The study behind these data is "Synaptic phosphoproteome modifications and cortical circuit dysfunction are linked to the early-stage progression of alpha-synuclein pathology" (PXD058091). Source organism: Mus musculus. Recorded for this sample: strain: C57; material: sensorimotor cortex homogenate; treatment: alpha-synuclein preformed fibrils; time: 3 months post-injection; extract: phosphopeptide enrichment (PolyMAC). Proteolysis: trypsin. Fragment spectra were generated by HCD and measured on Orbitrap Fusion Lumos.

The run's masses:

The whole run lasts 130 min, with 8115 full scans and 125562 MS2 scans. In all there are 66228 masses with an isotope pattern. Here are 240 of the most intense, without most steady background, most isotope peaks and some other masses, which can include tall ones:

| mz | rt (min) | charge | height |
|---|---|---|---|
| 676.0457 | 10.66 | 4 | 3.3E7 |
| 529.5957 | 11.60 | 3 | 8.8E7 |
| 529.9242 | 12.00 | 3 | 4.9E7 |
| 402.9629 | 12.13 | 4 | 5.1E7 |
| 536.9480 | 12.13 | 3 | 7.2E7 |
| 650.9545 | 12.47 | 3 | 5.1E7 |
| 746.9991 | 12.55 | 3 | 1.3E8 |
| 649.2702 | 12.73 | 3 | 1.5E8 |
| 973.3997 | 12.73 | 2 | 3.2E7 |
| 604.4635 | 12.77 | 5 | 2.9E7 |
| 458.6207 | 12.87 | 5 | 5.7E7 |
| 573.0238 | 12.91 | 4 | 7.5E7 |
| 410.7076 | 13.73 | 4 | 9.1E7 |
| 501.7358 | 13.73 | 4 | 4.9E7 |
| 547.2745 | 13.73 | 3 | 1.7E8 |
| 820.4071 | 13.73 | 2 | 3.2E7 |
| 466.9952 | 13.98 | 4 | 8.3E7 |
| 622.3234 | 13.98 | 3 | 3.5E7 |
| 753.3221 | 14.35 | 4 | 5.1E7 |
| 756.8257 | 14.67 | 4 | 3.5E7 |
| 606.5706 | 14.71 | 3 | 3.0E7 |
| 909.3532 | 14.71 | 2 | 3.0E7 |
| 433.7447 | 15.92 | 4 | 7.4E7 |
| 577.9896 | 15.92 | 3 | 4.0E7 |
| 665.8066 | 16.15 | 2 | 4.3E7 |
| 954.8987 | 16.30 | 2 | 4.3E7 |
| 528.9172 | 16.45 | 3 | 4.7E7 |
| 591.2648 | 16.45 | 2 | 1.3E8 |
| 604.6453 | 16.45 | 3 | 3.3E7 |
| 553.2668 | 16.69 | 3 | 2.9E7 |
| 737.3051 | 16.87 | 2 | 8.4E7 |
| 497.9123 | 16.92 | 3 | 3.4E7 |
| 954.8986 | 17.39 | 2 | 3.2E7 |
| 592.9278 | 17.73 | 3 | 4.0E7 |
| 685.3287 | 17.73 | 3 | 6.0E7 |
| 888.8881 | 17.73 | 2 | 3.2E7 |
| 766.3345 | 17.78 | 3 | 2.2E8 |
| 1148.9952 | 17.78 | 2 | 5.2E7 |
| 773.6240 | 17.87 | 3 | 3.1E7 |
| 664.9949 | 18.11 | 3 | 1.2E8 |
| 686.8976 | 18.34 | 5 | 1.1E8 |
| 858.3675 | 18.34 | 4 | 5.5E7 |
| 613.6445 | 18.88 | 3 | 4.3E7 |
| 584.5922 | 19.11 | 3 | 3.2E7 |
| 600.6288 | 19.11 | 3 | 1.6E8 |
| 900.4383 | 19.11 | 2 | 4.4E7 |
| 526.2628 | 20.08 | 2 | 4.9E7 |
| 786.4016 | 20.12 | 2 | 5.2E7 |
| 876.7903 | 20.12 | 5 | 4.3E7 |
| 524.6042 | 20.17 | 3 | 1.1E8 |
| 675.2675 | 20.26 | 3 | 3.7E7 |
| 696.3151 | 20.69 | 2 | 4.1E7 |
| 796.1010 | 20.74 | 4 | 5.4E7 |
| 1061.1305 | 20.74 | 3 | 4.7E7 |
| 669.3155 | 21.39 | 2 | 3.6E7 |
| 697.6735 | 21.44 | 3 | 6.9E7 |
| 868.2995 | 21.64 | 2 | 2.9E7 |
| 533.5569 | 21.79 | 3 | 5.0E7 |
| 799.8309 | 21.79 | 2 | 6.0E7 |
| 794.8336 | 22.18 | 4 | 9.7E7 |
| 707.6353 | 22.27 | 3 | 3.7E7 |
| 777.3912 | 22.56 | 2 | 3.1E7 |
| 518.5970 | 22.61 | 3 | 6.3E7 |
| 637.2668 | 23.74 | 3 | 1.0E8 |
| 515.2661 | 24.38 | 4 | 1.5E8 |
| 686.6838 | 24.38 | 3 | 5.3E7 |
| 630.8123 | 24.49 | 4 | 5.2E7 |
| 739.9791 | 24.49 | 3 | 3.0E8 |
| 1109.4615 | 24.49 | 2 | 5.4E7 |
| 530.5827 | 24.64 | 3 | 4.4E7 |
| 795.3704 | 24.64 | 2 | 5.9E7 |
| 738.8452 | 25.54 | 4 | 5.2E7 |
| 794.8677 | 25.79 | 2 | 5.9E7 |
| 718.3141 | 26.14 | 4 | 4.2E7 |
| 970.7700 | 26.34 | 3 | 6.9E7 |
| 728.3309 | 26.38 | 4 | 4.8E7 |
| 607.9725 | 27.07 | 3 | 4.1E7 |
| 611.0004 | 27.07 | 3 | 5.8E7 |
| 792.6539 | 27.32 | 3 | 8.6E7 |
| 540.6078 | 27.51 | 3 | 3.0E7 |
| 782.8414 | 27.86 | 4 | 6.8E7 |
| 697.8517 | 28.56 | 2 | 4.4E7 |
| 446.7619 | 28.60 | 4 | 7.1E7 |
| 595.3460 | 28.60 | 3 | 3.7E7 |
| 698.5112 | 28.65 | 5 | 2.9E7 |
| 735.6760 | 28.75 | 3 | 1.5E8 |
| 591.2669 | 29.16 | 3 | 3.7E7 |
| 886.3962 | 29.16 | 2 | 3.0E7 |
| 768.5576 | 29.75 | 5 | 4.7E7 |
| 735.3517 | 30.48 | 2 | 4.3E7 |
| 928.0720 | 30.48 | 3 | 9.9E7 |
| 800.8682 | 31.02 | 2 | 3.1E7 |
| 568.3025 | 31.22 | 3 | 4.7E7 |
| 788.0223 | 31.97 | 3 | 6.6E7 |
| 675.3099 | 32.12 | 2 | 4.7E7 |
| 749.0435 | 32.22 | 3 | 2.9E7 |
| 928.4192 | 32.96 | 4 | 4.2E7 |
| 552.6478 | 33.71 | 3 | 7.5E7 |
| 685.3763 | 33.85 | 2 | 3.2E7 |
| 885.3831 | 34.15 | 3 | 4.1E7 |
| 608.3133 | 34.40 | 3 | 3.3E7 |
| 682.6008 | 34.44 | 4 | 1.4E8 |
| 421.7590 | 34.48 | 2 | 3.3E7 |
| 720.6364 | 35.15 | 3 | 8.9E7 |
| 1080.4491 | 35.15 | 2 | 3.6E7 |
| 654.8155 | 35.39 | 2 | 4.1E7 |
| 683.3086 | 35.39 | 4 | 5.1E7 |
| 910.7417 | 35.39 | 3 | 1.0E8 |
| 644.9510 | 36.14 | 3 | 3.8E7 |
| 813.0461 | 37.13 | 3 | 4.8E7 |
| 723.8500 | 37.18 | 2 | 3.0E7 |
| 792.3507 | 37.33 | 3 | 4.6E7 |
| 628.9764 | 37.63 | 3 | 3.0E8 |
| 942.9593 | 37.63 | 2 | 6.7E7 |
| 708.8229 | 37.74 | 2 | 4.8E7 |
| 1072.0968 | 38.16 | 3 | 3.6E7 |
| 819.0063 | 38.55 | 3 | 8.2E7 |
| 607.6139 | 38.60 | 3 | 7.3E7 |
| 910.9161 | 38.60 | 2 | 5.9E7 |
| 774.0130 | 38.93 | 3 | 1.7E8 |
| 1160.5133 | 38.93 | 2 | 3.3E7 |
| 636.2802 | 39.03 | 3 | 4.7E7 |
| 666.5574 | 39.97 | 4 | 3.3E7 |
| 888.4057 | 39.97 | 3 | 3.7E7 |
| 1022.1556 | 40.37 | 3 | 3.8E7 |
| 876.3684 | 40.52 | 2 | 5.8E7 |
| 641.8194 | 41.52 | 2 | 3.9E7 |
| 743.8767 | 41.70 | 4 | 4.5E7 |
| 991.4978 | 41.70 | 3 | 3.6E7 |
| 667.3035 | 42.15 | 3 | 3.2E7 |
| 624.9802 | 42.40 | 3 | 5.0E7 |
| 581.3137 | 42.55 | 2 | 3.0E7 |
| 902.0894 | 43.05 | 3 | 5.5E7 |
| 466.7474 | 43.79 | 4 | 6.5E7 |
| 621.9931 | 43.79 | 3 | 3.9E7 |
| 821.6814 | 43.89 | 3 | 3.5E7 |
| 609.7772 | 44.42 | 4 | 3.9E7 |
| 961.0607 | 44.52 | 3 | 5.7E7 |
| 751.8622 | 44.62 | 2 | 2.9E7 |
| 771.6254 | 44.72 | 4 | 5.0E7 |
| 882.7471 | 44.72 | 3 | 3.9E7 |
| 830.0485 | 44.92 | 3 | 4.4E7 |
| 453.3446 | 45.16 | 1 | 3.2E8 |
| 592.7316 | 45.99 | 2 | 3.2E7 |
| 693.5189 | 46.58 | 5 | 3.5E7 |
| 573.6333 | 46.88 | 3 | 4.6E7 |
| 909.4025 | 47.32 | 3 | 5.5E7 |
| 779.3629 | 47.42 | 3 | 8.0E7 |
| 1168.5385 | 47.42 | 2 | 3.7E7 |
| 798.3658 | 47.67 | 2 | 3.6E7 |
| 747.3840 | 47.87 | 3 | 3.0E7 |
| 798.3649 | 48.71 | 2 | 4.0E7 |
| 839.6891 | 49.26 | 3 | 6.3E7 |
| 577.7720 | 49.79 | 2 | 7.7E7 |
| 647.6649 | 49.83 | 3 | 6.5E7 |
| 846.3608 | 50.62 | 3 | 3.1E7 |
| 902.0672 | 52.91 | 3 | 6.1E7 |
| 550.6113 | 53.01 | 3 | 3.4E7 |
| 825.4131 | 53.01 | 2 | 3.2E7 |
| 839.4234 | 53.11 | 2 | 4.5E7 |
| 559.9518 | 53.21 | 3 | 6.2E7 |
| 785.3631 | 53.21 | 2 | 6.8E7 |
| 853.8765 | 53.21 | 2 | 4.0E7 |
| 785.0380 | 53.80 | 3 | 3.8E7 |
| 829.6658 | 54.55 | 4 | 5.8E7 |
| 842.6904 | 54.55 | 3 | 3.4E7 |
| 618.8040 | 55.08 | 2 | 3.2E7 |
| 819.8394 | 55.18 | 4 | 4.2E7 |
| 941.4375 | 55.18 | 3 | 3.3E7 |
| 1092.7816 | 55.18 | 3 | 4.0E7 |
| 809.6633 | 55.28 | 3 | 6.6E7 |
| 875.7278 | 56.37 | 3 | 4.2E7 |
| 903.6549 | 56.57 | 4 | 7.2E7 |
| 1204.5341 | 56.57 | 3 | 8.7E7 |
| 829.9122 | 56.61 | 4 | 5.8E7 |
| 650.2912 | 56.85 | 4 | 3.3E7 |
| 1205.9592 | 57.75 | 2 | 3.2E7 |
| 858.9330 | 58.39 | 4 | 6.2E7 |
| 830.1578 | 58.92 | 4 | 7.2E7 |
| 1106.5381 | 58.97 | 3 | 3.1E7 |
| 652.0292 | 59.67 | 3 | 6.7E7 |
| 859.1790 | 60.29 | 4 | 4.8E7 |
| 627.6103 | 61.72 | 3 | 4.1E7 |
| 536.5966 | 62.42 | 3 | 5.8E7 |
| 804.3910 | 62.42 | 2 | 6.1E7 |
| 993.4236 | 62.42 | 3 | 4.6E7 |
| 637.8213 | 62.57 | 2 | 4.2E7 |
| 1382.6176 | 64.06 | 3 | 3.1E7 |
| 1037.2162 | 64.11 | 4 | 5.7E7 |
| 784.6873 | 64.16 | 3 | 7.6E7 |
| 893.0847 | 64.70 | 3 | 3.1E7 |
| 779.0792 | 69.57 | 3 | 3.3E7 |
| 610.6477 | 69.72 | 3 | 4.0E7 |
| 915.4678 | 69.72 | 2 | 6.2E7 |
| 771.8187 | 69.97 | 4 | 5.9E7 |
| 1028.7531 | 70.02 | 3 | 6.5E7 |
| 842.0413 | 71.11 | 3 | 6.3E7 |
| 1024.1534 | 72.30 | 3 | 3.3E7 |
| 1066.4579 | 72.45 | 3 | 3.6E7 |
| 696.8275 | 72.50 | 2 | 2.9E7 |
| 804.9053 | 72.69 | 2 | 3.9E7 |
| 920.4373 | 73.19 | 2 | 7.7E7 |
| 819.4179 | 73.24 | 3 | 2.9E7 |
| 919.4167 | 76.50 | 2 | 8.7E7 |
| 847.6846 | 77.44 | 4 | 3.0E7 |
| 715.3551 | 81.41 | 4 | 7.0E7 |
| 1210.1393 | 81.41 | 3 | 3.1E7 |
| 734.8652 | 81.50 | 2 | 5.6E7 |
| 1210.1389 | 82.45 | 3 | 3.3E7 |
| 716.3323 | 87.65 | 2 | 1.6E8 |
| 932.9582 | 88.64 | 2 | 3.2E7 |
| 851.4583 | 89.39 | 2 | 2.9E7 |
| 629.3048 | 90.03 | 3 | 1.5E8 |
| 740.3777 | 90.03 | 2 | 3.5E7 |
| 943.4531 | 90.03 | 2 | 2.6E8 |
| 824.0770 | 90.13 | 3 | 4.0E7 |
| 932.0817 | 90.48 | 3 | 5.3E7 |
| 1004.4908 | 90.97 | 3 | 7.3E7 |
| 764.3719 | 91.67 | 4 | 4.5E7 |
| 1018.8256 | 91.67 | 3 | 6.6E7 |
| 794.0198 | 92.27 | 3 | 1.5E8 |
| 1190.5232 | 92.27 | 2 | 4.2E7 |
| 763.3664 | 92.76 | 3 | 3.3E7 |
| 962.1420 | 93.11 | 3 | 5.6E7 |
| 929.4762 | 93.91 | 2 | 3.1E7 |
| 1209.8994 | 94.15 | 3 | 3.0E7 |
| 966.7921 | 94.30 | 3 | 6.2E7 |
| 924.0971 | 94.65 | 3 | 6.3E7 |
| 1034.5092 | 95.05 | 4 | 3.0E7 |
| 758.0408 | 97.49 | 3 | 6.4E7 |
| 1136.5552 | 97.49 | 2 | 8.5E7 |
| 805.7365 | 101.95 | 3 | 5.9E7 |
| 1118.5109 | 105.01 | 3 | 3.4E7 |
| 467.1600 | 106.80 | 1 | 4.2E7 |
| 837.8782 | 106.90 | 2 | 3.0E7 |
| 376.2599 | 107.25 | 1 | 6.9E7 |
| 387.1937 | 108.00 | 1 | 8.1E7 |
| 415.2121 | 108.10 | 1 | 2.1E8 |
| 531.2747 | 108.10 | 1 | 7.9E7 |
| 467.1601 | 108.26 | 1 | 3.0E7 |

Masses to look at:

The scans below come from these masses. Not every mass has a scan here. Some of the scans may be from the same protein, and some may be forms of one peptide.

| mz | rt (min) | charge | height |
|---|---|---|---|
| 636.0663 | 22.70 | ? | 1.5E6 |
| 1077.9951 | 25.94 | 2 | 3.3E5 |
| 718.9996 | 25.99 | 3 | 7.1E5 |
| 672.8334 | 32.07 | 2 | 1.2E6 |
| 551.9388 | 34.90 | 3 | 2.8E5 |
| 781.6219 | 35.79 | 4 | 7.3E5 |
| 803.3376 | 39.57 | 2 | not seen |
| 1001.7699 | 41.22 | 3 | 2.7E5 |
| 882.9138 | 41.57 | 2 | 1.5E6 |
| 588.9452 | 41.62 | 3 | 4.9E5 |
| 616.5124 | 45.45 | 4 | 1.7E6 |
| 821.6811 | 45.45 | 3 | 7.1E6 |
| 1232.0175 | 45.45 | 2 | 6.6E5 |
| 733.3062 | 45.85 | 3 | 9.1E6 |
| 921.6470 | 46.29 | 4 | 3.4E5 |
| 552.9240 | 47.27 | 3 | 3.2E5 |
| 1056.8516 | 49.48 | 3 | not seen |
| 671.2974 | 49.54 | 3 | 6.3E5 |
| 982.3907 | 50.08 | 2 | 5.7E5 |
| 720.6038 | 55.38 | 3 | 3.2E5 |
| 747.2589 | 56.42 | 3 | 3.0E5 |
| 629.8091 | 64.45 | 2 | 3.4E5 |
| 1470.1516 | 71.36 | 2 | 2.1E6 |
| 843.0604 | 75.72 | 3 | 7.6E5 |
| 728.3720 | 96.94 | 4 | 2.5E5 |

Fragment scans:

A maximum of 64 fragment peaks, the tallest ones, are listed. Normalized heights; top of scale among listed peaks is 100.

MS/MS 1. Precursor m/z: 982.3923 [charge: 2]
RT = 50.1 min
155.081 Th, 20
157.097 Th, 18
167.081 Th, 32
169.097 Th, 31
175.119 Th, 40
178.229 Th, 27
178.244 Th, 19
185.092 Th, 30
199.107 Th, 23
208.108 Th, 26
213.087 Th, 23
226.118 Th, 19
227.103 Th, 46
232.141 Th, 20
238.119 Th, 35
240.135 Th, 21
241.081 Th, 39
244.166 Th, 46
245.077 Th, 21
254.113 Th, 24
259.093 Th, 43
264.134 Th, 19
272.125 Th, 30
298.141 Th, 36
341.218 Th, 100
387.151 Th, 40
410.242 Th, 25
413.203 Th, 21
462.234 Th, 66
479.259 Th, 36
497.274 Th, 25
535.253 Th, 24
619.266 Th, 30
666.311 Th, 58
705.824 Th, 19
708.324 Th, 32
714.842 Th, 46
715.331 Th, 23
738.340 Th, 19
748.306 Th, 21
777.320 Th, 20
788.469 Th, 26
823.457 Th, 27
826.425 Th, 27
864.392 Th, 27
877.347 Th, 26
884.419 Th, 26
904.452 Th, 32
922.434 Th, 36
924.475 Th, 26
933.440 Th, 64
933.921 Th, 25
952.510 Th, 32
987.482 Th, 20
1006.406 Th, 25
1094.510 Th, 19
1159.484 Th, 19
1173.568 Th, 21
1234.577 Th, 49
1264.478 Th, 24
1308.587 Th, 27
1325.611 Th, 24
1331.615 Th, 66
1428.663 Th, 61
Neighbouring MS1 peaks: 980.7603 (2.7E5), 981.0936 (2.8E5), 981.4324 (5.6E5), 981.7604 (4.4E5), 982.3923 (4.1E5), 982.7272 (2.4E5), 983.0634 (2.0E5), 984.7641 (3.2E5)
Top candidate: SPSDLS[+79.9663]PES[+79.9663]PVLSS[+79.9663]PPK - 95%
Protein: Stathmin-3 (Stmn3, O70166)
Fragment matches:
244.17: y2+
341.22: y3+
904.45: y8+
185.09: b2+
272.13: b3+
387.15: b4+
410.24: y4-H3PO4+
497.27: y5-H3PO4+
167.08: b2-H2O+
254.11: b3-H2O+
666.31: b7-H3PO4+
157.10: a2+
413.20: internal PSDL

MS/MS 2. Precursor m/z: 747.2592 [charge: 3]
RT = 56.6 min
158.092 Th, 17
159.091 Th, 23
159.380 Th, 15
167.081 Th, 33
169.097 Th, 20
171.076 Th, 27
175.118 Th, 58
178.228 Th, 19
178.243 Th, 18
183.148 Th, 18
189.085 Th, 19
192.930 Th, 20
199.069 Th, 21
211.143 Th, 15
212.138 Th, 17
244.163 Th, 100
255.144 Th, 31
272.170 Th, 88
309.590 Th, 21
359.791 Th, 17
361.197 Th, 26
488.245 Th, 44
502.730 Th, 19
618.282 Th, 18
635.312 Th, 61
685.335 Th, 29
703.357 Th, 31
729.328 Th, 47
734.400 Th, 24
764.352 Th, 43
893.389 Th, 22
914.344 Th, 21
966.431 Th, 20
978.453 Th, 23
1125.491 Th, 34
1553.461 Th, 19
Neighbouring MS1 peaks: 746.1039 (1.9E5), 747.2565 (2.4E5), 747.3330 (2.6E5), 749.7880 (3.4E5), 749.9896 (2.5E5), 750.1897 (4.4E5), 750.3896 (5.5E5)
Top candidate: ESYS[+79.9663]DSMHS[+79.9663]YEEFSEPR - 25% / ES[+79.9663]YSDSMHS[+79.9663]YEEFSEPR - 25% / ESYSDS[+79.9663]MHS[+79.9663]YEEFSEPR - 15% / ESY[+79.9663]SDSMHS[+79.9663]YEEFSEPR - 5% / none of these - 30%
Protein: Protein unc-13 homolog A (Unc13a, Q4KUS2), if the peptide is right
Fragment matches (top candidate):
175.12: y1+
272.17: y2+
488.25: y4+
635.31: y5+
764.35: y6+
893.39: y7+
158.09: y1-NH3+
255.14: y2-NH3+
618.28: y5-NH3+
199.07: b2-H2O+
189.09: a2+

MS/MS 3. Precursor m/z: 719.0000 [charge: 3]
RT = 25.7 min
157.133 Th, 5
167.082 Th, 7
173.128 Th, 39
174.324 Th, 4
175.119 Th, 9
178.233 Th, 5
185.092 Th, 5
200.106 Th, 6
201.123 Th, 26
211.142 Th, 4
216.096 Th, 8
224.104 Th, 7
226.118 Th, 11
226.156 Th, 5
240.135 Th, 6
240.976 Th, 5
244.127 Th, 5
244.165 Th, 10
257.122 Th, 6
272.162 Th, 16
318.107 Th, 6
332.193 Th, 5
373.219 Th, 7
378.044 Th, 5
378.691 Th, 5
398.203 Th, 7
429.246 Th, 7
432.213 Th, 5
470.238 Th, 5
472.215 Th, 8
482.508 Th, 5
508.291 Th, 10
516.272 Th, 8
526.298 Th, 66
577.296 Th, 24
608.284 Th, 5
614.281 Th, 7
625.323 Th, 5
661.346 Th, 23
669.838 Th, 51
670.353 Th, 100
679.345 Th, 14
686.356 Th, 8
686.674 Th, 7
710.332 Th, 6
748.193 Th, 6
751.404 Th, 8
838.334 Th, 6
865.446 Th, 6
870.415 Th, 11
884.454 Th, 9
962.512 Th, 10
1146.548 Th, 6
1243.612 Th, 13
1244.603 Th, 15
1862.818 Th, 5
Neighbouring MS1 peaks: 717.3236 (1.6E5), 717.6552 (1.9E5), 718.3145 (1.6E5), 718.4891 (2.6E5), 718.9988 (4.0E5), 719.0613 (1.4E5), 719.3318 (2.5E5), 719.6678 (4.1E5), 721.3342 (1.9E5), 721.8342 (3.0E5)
Top candidate: SLAASGAQQPDS[+79.9663]PGGPQPPGQK - 99%
Protein: Intracellular hyaluronan-binding protein 4 (Habp4, Q9JKS5)
Fragment matches:
332.19: y3+
429.25: y4+
526.30: y5+
751.40: y7+
865.45: y9+
962.51: y10+
201.12: b2+
272.16: b3+
686.36: b8+
516.27: y11-H3PO4++
1146.55: y12-H3PO4+
1243.61: y13-H3PO4+
1862.82: b20-H2O+
173.13: a2+
244.17: a3+
216.10: internal ASG
257.12: internal GAQ

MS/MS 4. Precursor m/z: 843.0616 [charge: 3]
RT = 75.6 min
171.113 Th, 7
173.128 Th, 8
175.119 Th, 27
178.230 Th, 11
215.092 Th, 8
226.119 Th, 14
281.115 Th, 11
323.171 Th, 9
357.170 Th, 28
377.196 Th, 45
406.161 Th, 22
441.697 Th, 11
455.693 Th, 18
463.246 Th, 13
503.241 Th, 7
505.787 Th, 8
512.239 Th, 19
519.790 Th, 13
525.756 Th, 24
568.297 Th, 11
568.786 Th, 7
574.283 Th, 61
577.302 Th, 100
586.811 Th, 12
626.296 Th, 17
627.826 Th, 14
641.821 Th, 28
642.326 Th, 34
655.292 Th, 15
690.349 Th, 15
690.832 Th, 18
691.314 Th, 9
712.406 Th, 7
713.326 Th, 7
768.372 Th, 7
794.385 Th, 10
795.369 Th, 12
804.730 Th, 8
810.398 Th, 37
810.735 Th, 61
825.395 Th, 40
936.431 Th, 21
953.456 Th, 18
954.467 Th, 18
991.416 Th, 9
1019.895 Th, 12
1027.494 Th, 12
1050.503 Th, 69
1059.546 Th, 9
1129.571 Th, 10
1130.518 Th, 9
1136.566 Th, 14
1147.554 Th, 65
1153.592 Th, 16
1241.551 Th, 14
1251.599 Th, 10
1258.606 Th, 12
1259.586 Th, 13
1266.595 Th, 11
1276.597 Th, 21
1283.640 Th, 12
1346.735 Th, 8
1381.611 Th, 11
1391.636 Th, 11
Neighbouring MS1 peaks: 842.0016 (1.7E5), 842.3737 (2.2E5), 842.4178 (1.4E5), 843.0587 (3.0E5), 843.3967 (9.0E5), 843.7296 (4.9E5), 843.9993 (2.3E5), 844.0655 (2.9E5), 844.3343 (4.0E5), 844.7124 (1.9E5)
Top candidate: S[+79.9663]RSERDVLLDEPPQGLYDAMR - 65% / SRS[+79.9663]ERDVLLDEPPQGLYDAMR - 30%
Protein: Solute carrier family 18 member 3 (Slc18a3, Q3TYJ1)
Fragment matches (top candidate):
175.12: y1+
377.20: y3+
655.29: y5+
768.37: y6+
825.40: y7+
953.46: y8+
1050.50: y9+
525.76: y9++
1147.55: y10+
574.28: y10++
1276.60: y11+
1391.64: y12+
406.16: b6++
455.69: b7++
512.24: b8++
1136.57: b9+
568.79: b9++
626.30: b10++
936.43: y8-NH3+
1130.52: y10-NH3+
1258.61: y11-H2O+
1259.59: y11-NH3+
713.33: b6-H3PO4+
357.17: b6-H3PO4++
463.25: b8-H3PO4++
519.79: b9-H3PO4++
1153.59: b10-H3PO4+
577.30: b10-H3PO4++
641.82: b11-H3PO4++
690.35: b12-H3PO4++
810.40: precursor-H3PO4+++
171.11: internal GL
226.12: internal PQ
323.17: internal PPQ
642.33: b11-H3PO4++ iso1
810.74: precursor-H3PO4+++ iso1
954.47: y8+ iso1

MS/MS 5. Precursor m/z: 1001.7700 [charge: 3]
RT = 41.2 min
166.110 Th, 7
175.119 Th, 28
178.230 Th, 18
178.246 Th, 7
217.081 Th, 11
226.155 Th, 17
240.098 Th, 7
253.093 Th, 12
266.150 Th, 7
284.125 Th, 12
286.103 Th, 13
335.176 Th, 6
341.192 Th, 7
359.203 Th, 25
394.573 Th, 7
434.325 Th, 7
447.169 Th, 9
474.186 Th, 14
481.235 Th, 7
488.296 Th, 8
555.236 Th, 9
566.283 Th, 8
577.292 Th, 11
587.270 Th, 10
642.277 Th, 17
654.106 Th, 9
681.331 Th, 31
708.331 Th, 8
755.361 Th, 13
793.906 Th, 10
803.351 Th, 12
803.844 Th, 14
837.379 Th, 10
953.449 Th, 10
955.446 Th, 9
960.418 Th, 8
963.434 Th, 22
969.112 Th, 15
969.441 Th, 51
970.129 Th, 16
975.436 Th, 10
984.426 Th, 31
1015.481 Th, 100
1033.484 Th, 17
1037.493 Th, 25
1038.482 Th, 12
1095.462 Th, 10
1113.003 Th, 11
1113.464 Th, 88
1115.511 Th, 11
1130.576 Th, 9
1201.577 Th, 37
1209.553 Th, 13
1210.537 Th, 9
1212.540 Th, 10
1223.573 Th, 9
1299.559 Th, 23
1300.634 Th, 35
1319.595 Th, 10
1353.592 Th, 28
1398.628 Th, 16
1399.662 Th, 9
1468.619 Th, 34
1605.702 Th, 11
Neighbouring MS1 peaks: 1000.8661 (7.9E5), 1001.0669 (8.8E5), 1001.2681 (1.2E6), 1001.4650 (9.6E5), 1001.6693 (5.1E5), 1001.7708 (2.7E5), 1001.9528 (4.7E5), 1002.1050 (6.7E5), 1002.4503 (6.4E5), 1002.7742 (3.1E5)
Top candidate: T[+79.9663]PEGRASPALGSGHHDGSGDSLEMSSLDR - 65% / TPEGRAS[+79.9663]PALGSGHHDGSGDSLEMSSLDR - 25%
Protein: Mitochondrial import receptor subunit TOM70 (Tomm70, Q9CZW5)
Fragment matches (top candidate):
175.12: y1+
577.29: y5+
708.33: y6+
837.38: y7+
1037.49: y9+
1209.55: y11+
1353.59: y13+
1468.62: y14+
1605.70: y15+
803.35: y15++
1113.00: y22++
1398.63: b14+
681.33: b7-H3PO4+
1300.63: b14-H3PO4+
969.11: precursor-H3PO4+++
284.13: internal PEG

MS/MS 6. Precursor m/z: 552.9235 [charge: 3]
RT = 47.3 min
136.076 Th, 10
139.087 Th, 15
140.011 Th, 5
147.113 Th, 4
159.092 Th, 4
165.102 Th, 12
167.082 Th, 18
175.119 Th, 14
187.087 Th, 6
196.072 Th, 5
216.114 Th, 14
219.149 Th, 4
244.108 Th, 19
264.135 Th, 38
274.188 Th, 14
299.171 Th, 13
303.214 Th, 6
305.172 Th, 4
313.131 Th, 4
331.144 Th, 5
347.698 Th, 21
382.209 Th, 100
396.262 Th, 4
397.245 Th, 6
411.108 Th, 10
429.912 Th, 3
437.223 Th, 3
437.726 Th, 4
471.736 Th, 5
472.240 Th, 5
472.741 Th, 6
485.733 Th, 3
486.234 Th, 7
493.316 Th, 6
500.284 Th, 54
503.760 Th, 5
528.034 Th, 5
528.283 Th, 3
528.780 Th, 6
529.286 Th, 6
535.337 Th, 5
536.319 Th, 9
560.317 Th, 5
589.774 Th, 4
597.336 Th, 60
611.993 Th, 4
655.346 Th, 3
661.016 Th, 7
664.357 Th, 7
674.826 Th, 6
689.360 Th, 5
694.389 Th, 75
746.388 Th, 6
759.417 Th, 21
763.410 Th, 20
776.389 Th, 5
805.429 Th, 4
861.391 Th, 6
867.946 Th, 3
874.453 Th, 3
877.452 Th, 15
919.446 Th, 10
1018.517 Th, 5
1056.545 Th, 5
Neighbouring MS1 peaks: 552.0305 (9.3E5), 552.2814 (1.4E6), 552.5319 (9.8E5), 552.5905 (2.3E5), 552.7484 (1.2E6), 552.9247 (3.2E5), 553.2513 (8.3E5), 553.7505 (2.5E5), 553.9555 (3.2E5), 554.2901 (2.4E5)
Top candidate: FC[+57.0215]GLC[+57.0215]VC[+57.0215]PC[+57.0215]NKLK isolated at M+1 - 80% / none of these - 20%
Protein: Synaptosomal-associated protein 25 (Snap25, P60879), if the peptide is right
Fragment matches:
147.11: y1+
759.42: y6+
919.45: y7+
1018.52: y8+
589.77: y9++
674.83: y11++

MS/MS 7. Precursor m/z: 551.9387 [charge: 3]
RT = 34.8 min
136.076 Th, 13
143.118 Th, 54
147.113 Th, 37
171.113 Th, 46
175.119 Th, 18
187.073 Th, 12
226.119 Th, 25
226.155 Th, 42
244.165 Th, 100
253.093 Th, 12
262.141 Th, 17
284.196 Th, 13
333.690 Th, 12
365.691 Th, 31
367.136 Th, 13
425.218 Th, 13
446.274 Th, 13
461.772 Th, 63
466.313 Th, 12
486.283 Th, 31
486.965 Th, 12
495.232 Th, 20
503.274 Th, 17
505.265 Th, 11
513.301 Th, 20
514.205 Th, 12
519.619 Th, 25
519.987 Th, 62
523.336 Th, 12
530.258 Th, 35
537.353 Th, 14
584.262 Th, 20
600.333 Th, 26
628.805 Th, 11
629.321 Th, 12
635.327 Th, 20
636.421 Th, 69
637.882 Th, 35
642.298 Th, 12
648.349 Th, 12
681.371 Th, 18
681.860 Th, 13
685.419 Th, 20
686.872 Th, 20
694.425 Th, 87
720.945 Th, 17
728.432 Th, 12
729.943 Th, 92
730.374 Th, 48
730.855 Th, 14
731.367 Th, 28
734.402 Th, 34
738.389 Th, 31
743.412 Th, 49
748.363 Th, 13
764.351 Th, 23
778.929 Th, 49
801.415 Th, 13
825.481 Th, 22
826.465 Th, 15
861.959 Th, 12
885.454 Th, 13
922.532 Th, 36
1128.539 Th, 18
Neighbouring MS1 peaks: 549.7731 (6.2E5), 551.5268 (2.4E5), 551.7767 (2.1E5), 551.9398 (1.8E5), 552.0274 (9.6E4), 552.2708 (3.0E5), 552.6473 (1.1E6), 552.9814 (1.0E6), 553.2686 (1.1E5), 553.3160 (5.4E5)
Top candidate: RIS[+79.9663]FPTAAPQKDDK - 90%
Protein: Protein unc-13 homolog A (Unc13a, Q4KUS2)
Fragment matches:
147.11: y1+
262.14: y2+
505.27: y4+
730.37: y6+
365.69: y6++
801.42: y7+
584.26: b4+
486.28: b4-H3PO4+
764.35: b6-H2O+
826.47: b8-H3PO4+

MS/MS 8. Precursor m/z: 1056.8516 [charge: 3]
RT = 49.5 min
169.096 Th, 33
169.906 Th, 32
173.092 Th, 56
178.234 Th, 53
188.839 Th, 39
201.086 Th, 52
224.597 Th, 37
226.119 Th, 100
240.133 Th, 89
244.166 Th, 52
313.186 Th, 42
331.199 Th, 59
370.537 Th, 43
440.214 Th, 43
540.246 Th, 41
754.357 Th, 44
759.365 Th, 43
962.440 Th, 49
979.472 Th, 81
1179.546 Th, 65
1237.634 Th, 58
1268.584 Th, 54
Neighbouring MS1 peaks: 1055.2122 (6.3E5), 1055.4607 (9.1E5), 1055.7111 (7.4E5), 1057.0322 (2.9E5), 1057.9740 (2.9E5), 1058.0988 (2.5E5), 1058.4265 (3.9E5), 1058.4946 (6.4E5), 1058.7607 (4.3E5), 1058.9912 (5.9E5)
Top candidate: none found

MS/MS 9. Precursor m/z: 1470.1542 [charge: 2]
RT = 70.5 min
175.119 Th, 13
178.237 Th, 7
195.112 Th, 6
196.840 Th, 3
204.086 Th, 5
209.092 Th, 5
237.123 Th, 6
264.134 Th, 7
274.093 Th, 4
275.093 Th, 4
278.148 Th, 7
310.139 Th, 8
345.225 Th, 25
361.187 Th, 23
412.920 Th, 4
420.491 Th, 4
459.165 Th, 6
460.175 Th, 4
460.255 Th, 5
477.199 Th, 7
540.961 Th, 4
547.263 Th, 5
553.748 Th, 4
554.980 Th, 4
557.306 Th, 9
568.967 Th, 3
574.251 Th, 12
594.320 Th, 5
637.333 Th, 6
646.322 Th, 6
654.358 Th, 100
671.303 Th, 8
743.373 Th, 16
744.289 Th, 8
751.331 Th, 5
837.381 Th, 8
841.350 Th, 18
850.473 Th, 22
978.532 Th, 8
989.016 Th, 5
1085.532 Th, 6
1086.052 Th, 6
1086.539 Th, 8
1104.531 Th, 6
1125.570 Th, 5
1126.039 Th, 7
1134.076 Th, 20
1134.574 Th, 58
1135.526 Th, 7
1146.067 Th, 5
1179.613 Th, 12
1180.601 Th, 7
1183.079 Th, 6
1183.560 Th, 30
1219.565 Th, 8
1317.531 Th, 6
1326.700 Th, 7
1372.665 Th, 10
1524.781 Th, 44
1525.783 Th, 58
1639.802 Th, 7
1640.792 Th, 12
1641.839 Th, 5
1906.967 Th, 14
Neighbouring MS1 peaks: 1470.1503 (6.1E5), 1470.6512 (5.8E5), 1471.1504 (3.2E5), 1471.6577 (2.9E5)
Top candidate: T[+79.9663]YETPPPS[+79.9663]PGLDPTFSNQPVPPDAVR - 50% / TYET[+79.9663]PPPS[+79.9663]PGLDPTFSNQPVPPDAVR - 45%
Protein: MAGUK p55 subfamily member 2 (Mpp2, Q9WV34)
Fragment matches (top candidate):
175.12: y1+
345.23: y3+
460.26: y4+
557.31: y5+
654.36: y6+
850.47: y8+
978.53: y9+
1179.61: y11+
1326.70: y12+
1524.78: y14+
1639.80: y15+
1906.97: y18+
1183.08: y22++
637.33: y6-NH3+
1126.04: y21-NH3++
1134.08: y22-H3PO4++
477.20: b4-H3PO4+
574.25: b5-H3PO4+
671.30: b6-H3PO4+
1317.53: b12-H3PO4+
195.11: internal PP
310.14: internal PPD
459.17: internal PPPS[+79.9663]
1525.78: y14+ iso1
1640.79: y15+ iso1

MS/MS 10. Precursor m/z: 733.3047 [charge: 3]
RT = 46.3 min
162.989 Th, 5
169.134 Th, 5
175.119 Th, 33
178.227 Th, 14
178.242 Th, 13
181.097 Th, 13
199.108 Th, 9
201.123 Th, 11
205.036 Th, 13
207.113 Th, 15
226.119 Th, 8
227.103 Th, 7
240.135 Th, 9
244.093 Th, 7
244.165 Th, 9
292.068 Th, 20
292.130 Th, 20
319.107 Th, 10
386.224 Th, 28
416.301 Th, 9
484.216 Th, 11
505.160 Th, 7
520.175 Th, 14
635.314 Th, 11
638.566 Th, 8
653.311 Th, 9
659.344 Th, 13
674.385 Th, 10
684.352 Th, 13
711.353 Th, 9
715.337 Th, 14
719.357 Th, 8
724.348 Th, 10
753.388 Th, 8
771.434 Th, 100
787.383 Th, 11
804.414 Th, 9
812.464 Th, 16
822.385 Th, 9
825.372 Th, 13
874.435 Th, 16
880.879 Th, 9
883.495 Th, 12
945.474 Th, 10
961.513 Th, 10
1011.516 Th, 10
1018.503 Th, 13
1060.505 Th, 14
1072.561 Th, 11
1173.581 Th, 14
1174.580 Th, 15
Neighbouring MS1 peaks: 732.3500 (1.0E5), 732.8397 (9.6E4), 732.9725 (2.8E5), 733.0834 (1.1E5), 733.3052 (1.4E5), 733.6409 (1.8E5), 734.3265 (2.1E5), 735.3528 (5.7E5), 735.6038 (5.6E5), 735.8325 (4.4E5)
Top candidate: SAYQDYDS[+79.9663]DSDVPEELKR isolated at M+1 - 50% / S[+79.9663]AYQDYDSDSDVPEELKR isolated at M+1 - 15% / SAYQDY[+79.9663]DSDSDVPEELKR isolated at M+1 - 5% / SAY[+79.9663]QDYDSDSDVPEELKR isolated at M+1 - 5% / none of these - 25%
Protein: Syndetin (Vps50, Q8CI71)
Fragment matches (top candidate):
175.12: y1+
416.30: y3+
674.39: y5+
771.43: y6+
386.22: y6++
1072.56: y9+
825.37: y14-H3PO4++

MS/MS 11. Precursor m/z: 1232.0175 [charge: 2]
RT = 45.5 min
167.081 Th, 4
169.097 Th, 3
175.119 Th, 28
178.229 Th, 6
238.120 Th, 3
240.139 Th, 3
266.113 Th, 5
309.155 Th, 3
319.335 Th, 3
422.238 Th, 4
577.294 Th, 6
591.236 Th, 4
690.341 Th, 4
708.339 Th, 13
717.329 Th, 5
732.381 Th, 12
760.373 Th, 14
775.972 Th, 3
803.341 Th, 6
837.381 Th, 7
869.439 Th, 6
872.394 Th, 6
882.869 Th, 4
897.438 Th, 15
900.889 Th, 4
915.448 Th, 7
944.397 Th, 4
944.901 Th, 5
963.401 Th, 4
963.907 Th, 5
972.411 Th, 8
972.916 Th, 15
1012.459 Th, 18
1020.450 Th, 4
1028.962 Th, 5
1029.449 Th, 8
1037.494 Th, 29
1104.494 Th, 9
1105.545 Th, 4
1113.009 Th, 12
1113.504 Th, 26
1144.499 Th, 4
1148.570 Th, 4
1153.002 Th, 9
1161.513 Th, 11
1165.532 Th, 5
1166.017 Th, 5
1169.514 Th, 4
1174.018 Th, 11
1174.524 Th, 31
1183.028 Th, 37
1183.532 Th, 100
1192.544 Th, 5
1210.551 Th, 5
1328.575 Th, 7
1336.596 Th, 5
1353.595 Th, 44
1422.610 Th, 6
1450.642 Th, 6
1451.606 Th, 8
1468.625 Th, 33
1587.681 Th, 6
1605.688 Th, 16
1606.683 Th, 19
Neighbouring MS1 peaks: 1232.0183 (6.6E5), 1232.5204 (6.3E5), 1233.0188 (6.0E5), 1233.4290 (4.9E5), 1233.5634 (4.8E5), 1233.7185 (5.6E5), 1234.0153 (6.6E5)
Top candidate: AS[+79.9663]PALGSGHHDGSGDSLEMSSLDR - 98%
Protein: Mitochondrial import receptor subunit TOM70 (Tomm70, Q9CZW5)
Fragment matches:
175.12: y1+
577.29: y5+
708.34: y6+
837.38: y7+
1037.49: y9+
1353.60: y13+
1468.63: y14+
1605.69: y15+
803.34: y15++
972.41: y19++
1028.96: y20++
1113.01: y22++
1020.45: y9-NH3+
1451.61: y14-NH3+
1587.68: y15-H2O+
963.40: y19-H2O++
963.91: y19-NH3++
1104.49: y22-NH3++
238.12: b3-H3PO4+
309.16: b4-H3PO4+
422.24: b5-H3PO4+
760.37: b9-H3PO4+
897.44: b10-H3PO4+
1012.46: b11-H3PO4+
1328.58: b15-H3PO4+
1183.03: precursor-H3PO4++
169.10: internal PA
972.92: y19++ iso1
1113.50: y22++ iso1
1183.53: precursor-H3PO4++ iso1
1606.68: y15+ iso1

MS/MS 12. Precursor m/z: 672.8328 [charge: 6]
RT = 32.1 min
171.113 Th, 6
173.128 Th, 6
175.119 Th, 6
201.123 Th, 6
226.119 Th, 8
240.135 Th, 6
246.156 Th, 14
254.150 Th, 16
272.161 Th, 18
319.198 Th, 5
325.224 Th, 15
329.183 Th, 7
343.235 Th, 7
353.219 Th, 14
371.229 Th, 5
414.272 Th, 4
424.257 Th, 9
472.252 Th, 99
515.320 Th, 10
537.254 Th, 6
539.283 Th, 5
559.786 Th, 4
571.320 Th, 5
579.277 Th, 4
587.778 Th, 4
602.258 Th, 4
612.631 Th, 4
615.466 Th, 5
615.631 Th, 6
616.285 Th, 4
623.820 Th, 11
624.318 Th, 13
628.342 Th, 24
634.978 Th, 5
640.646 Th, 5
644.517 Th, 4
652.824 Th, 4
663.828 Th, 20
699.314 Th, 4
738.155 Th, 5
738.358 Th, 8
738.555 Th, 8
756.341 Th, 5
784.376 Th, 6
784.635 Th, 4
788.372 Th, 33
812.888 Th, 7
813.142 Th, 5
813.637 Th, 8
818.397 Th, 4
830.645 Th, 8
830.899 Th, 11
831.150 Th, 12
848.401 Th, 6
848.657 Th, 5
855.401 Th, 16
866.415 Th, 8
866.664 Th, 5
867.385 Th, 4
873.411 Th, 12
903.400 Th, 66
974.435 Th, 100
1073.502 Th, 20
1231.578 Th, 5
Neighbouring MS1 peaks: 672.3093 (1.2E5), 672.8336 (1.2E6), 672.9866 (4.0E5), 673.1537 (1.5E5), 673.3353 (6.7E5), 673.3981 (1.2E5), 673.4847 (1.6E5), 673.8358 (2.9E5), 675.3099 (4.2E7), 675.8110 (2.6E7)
Top candidate: no confident match

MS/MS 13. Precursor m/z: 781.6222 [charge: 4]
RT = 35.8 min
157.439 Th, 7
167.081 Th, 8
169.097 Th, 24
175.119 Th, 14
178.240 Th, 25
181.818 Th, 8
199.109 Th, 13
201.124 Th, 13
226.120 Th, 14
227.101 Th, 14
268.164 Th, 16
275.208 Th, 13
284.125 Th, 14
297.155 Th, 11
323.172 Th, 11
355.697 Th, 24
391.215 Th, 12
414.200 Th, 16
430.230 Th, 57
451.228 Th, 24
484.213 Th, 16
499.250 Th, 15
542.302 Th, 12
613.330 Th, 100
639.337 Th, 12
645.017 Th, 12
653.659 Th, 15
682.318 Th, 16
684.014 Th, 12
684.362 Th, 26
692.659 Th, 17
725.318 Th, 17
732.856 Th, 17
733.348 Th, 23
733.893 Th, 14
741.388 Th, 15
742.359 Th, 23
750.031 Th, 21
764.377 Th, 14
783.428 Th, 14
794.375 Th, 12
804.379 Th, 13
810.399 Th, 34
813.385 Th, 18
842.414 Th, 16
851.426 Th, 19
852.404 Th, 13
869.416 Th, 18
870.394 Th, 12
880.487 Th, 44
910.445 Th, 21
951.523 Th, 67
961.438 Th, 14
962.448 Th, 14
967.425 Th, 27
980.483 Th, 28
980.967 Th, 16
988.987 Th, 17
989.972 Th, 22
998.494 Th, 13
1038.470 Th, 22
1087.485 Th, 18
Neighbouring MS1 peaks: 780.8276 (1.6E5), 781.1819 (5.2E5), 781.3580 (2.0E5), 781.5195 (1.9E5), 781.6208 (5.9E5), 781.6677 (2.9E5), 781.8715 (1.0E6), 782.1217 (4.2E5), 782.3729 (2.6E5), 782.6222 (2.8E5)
Top candidate: KAEAAAAPAVAPGPAQPGHVS[+79.9663]PTPATTS[+79.9663]PGEK - 60% / KAEAAAAPAVAPGPAQPGHVSPT[+79.9663]PATTS[+79.9663]PGEK - 20% / none of these - 20%
Protein: Numb-like protein (Numbl, O08919)
Fragment matches (top candidate):
430.23: y4+
967.43: y9+
484.21: y9++
1038.47: y20++
542.30: b6+
613.33: b7+
355.70: b8++
391.22: b9++
880.49: b10+
951.52: b11+
653.66: b21+++
499.25: y5-H3PO4+
741.39: b17-NH3++
226.12: internal APG
284.13: internal PGE
297.16: internal PAQ
323.17: internal APGP

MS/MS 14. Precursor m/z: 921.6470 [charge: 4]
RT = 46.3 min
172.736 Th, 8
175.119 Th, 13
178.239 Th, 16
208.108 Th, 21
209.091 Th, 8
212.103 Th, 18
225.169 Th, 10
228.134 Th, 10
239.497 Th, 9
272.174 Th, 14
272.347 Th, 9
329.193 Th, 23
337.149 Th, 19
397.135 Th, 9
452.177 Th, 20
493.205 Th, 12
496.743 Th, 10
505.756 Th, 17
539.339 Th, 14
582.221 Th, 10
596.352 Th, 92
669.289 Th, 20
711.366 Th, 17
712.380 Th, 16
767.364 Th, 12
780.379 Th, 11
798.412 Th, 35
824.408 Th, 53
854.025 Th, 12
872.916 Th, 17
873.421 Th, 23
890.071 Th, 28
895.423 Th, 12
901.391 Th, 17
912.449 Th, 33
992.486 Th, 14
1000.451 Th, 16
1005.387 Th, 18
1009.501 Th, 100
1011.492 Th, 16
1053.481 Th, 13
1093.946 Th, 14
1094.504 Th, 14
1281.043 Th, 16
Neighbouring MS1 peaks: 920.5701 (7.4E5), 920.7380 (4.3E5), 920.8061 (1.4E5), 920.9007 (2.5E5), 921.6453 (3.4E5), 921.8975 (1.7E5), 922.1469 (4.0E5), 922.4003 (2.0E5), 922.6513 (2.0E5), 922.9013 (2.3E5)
Top candidate: QPQDEFYDQAS[+79.9663]PDKRTEADGNSDPNSDGPLGPR - 70% / QPQDEFYDQASPDKRTEADGNS[+79.9663]DPNSDGPLGPR - 10% / QPQDEFYDQASPDKRT[+79.9663]EADGNSDPNSDGPLGPR - 5%
Protein: Protocadherin 9 (Pcdh9, F8VPK8)
Fragment matches (top candidate):
175.12: y1+
272.17: y2+
329.19: y3+
539.34: y5+
596.35: y6+
711.37: y7+
798.41: y8+
912.45: y9+
1009.50: y10+
1093.95: b18++
854.03: b22+++
895.42: y9-NH3+
992.49: y10-NH3+
496.74: y10-NH3++
208.11: b2-H2O+
209.09: b2-NH3+
337.15: b3-NH3+
452.18: b4-NH3+
1005.39: b8-H2O+
212.10: internal PN

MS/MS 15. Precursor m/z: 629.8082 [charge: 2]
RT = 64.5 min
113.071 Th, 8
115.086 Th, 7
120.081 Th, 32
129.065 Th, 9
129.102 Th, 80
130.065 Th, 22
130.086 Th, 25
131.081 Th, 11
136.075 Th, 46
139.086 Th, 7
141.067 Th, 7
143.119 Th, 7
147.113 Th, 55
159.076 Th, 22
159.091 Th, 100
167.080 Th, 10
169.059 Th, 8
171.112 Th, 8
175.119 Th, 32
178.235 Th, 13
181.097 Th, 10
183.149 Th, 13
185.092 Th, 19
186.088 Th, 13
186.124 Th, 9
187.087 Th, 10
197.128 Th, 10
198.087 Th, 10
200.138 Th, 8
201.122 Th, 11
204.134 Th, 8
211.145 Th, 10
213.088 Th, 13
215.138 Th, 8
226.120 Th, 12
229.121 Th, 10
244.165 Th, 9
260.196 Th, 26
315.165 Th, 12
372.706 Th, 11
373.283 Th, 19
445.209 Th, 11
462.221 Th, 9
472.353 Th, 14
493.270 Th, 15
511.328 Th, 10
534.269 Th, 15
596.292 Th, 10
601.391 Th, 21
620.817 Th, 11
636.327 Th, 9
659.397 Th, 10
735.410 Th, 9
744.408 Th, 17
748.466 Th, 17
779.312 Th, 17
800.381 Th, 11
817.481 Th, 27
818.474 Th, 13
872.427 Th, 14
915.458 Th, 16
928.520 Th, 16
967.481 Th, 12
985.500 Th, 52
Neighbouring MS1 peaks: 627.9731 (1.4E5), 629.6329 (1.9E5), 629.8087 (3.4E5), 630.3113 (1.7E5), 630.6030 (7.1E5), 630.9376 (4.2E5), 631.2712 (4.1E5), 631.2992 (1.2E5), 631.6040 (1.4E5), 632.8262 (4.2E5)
Top candidate: ASGQS[+79.9663]FEVILK - 99%
Protein: Stathmin-3 (Stmn3, O70166)
Fragment matches:
147.11: y1+
260.20: y2+
373.28: y3+
472.35: y4+
601.39: y5+
748.47: y6+
915.46: y7+
159.08: b2+
129.10: y1-H2O+
130.09: y1-NH3+
817.48: y7-H3PO4+
141.07: b2-H2O+
198.09: b3-H2O+
131.08: a2+
120.08: imm(F)

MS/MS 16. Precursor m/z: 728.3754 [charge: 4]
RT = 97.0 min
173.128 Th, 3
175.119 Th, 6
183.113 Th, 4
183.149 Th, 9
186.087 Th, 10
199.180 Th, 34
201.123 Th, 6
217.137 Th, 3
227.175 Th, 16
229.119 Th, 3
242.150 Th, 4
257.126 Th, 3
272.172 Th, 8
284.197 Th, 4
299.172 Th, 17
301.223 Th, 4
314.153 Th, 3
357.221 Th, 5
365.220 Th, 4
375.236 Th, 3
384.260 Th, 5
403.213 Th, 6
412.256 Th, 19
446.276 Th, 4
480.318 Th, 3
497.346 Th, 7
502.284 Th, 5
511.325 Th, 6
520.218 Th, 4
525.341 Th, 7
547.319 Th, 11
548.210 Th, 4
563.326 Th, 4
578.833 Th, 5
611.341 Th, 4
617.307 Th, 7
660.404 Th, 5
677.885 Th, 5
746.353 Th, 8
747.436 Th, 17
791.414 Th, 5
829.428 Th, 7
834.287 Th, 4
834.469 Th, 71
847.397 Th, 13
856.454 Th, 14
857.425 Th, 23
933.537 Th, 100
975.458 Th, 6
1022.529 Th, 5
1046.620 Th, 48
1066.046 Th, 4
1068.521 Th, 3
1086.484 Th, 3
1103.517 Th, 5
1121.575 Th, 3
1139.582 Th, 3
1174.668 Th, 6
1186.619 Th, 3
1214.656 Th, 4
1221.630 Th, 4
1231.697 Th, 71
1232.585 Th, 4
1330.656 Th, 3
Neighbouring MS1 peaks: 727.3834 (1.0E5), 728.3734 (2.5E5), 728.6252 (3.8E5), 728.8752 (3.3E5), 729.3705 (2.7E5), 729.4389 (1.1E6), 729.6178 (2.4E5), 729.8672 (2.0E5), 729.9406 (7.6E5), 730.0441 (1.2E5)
Top candidate: IPVPSS[+79.9663]PVPIATIDLVQQQTEDVMPR - 65% / IPVPS[+79.9663]SPVPIATIDLVQQQTEDVMPR - 25%
Protein: Major facilitator superfamily domain-containing protein 6 (Mfsd6, Q8CBH5)
Fragment matches (top candidate):
175.12: y1+
272.17: y2+
403.21: y3+
502.28: y4+
617.31: y5+
746.35: y6+
847.40: y7+
975.46: y8+
1103.52: y9+
1330.66: y11+
857.43: b8+
1086.48: y9-NH3+
563.33: b6-H3PO4+
1221.63: b12-H2O+
183.15: a2+
829.43: a8+

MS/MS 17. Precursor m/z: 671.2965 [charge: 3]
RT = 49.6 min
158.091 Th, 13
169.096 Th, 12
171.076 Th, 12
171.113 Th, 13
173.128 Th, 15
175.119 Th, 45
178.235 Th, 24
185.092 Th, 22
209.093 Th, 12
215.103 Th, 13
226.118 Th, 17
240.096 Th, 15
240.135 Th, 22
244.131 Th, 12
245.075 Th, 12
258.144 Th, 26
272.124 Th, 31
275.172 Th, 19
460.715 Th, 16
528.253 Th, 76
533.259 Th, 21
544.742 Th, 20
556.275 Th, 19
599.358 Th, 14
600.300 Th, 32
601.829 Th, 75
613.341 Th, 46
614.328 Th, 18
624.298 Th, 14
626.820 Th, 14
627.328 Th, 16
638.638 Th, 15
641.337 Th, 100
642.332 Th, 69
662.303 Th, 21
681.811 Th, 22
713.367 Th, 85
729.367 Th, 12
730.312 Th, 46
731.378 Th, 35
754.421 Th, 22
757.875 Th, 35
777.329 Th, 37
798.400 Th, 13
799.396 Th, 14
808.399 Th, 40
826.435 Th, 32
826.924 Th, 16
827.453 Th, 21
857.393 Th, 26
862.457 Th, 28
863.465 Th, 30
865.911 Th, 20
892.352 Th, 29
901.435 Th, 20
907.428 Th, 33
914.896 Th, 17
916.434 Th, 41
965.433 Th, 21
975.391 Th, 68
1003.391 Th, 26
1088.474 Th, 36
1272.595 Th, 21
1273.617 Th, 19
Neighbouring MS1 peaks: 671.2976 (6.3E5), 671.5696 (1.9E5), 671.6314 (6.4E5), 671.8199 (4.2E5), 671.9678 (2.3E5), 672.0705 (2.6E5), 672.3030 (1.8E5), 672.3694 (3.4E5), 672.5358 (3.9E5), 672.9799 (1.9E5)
Top candidate: [+42.0106]-AADDKVAILT[+79.9663]DDEEEQK - 98%
Protein: Major facilitator superfamily domain-containing protein 6 (Mfsd6, Q8CBH5)
Fragment matches:
275.17: y2+
533.26: y4+
662.30: y5+
777.33: y6+
892.35: y7+
185.09: b2+
272.12: b5++
826.44: b8+
258.14: y2-NH3+
975.39: y8-H3PO4+
1088.47: y9-H3PO4+
544.74: y9-H3PO4++
1272.60: y11-H3PO4+
624.30: b6-H2O+
638.64: precursor-H3PO4+++

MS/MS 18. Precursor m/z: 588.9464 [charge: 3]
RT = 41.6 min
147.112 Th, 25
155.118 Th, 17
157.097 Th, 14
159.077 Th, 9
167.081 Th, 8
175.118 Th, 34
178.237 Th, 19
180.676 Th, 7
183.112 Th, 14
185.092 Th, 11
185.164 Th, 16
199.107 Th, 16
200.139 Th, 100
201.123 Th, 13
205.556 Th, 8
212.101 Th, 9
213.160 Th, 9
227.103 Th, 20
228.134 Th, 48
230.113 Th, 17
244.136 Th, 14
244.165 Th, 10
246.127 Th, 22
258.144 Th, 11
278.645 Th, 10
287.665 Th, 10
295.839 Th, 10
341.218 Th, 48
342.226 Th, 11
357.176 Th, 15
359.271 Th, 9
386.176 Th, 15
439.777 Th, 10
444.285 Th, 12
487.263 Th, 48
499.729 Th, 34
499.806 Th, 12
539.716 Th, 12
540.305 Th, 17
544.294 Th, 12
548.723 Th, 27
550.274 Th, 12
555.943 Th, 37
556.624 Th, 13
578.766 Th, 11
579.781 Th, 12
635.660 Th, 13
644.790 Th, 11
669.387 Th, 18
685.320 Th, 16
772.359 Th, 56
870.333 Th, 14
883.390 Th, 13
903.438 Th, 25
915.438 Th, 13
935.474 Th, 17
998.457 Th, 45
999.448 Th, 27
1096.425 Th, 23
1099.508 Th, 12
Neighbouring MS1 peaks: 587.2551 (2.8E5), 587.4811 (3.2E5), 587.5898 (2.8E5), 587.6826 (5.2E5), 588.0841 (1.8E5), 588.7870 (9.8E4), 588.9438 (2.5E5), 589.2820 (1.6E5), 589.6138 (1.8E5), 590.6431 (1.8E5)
Top candidate: NILVQTPESES[+79.9663]PQSR - 98%
Protein: E3 ubiquitin-protein ligase TRIM9 (Trim9, Q8C7M3)
Fragment matches:
175.12: y1+
487.26: y4+
244.14: y4++
870.33: y7+
1096.43: y9+
548.72: y9++
228.13: b2+
341.22: b3+
669.39: b6+
278.65: y5-H3PO4++
685.32: y6-H3PO4+
772.36: y7-H3PO4+
998.46: y9-H3PO4+
499.73: y9-H3PO4++
539.72: y9-H2O++
1099.51: y10-H3PO4+
200.14: a2+
185.16: internal LV-CO
199.11: internal TP
212.10: internal QT-H2O
213.16: internal LV
227.10: internal PE
230.11: internal QT

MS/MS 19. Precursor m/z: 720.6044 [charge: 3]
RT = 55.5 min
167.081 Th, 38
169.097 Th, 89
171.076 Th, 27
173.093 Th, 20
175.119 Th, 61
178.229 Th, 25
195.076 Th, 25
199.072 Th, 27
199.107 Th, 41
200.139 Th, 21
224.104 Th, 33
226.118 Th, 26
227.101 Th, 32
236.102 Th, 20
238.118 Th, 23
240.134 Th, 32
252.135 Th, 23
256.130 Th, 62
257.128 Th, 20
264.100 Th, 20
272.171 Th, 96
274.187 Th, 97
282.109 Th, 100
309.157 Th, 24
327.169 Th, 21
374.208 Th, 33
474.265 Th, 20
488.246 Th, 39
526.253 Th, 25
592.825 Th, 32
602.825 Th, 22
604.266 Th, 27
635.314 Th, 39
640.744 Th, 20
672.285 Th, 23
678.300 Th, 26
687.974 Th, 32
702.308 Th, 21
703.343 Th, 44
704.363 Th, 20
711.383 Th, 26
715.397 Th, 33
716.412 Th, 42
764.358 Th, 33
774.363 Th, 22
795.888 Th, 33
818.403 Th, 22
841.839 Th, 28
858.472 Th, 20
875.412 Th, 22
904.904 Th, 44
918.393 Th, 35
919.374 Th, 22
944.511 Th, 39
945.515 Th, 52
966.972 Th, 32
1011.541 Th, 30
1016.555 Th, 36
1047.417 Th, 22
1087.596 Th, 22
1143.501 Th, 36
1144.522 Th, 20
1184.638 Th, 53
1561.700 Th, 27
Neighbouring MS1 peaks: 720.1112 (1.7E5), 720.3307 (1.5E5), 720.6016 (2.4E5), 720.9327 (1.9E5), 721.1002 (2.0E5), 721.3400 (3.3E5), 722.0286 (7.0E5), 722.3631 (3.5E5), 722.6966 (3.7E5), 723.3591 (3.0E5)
Top candidate: ESYS[+79.9663]DSMHSYEEFSEPR - 50% / ESYSDS[+79.9663]MHSYEEFSEPR - 30% / none of these - 20%
Protein: Protein unc-13 homolog A (Unc13a, Q4KUS2), if the peptide is right
Fragment matches (top candidate):
175.12: y1+
272.17: y2+
488.25: y4+
635.31: y5+
764.36: y6+
1143.50: y9+
309.16: y5-H2O++
841.84: y14-H3PO4++
199.07: b2-H2O+

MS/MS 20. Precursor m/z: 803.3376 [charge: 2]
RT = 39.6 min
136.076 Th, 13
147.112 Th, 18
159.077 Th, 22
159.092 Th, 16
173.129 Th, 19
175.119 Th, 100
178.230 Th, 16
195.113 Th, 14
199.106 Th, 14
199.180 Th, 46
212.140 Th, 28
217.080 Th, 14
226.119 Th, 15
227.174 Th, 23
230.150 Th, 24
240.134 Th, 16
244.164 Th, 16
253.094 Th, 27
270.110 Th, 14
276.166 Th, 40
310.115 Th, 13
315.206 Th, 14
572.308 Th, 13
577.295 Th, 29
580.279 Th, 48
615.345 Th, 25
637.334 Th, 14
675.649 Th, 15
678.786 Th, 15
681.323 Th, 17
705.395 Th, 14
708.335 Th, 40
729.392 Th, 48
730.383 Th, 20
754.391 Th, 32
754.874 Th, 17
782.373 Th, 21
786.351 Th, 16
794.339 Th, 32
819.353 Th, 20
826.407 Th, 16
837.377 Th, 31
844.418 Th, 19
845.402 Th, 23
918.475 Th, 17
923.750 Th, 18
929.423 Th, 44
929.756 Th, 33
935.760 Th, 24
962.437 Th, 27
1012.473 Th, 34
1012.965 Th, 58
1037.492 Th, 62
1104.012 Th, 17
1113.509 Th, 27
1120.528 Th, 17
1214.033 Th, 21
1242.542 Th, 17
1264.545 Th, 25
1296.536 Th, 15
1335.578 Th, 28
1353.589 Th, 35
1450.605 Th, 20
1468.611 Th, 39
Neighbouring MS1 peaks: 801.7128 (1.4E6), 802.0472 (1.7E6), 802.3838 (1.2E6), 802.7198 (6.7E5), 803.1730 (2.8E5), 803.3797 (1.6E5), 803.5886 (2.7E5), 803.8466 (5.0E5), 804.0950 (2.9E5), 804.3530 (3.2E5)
Compared with scan 11, the neutral mass is about 857.36 Da lighter. The peaks in common include scan 11's y1+, y5+, y6+, y7+, y9+, y13+ and y14+.
Top candidate: HDGSGDSLEMSSLDR - 90%
Protein: Mitochondrial import receptor subunit TOM70 (Tomm70, Q9CZW5)
Fragment matches:
175.12: y1+
577.30: y5+
708.34: y6+
837.38: y7+
1037.49: y9+
1353.59: y13+
1468.61: y14+
253.09: b2+
310.12: b3+
1335.58: y13-H2O+
1450.61: y14-H2O+
794.34: precursor-H2O++

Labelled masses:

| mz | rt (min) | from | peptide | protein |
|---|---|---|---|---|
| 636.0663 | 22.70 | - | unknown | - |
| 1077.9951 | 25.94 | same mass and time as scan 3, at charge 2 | SLAASGAQQPDS[+79.9663]PGGPQPPGQK | Habp4 |
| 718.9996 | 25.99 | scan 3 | SLAASGAQQPDS[+79.9663]PGGPQPPGQK | Habp4 |
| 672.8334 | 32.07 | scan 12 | unknown | - |
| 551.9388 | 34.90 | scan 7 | RIS[+79.9663]FPTAAPQKDDK | Unc13a |
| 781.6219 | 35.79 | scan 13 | KAEAAAAPAVAPGPAQPGHVS[+79.9663]PTPATTS[+79.9663]PGEK (site uncertain) | Numbl |
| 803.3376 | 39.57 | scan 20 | HDGSGDSLEMSSLDR | Tomm70 |
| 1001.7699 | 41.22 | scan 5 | T[+79.9663]PEGRASPALGSGHHDGSGDSLEMSSLDR (site uncertain) | Tomm70 |
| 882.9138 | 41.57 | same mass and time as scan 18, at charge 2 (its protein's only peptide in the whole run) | NILVQTPESES[+79.9663]PQSR | Trim9 (rests on one peptide) |
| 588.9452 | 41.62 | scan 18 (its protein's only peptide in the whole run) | NILVQTPESES[+79.9663]PQSR | Trim9 (rests on one peptide) |
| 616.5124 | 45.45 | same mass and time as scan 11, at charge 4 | AS[+79.9663]PALGSGHHDGSGDSLEMSSLDR | Tomm70 |
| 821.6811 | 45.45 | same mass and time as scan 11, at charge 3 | AS[+79.9663]PALGSGHHDGSGDSLEMSSLDR | Tomm70 |
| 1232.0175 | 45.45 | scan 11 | AS[+79.9663]PALGSGHHDGSGDSLEMSSLDR | Tomm70 |
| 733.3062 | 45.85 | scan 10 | SAYQDYDS[+79.9663]DSDVPEELKR isolated at M+1 (site uncertain) | Vps50 |
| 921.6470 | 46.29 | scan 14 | QPQDEFYDQAS[+79.9663]PDKRTEADGNSDPNSDGPLGPR (site uncertain) | Pcdh9 |
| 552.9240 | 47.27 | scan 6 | FC[+57.0215]GLC[+57.0215]VC[+57.0215]PC[+57.0215]NKLK isolated at M+1 (uncertain) | Snap25, if the peptide is right |
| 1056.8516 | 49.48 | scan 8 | unknown | - |
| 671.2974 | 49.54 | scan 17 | [+42.0106]-AADDKVAILT[+79.9663]DDEEEQK | Mfsd6 |
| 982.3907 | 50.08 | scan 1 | SPSDLS[+79.9663]PES[+79.9663]PVLSS[+79.9663]PPK | Stmn3 |
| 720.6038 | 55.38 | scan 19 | ESYS[+79.9663]DSMHSYEEFSEPR (uncertain) | Unc13a, if the peptide is right |
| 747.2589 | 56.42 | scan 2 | ESYS[+79.9663]DSMHS[+79.9663]YEEFSEPR (only a guess) | Unc13a, if the peptide is right |
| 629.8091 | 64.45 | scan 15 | ASGQS[+79.9663]FEVILK | Stmn3 |
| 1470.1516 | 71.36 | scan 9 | T[+79.9663]YETPPPS[+79.9663]PGLDPTFSNQPVPPDAVR (site uncertain) | Mpp2 |
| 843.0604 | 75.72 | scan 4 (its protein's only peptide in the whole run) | S[+79.9663]RSERDVLLDEPPQGLYDAMR (site uncertain) | Slc18a3 (rests on one peptide) |
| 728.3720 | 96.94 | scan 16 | IPVPSS[+79.9663]PVPIATIDLVQQQTEDVMPR (site uncertain) | Mfsd6 |

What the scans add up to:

- Scans 1 and 15: 2 peptides of Stathmin-3 (Stmn3, O70166). These scans cover residues 49-76 of its 180 residues.
- Scans 5, 11 and 20: 3 peptides of Mitochondrial import receptor subunit TOM70 (Tomm70, Q9CZW5). These scans cover residues 88-116 of its 611 residues.
- Scans 16 and 17: 2 peptides of Major facilitator superfamily domain-containing protein 6 (Mfsd6, Q8CBH5). These scans cover residues 2-18 and 642-667 of its 775 residues.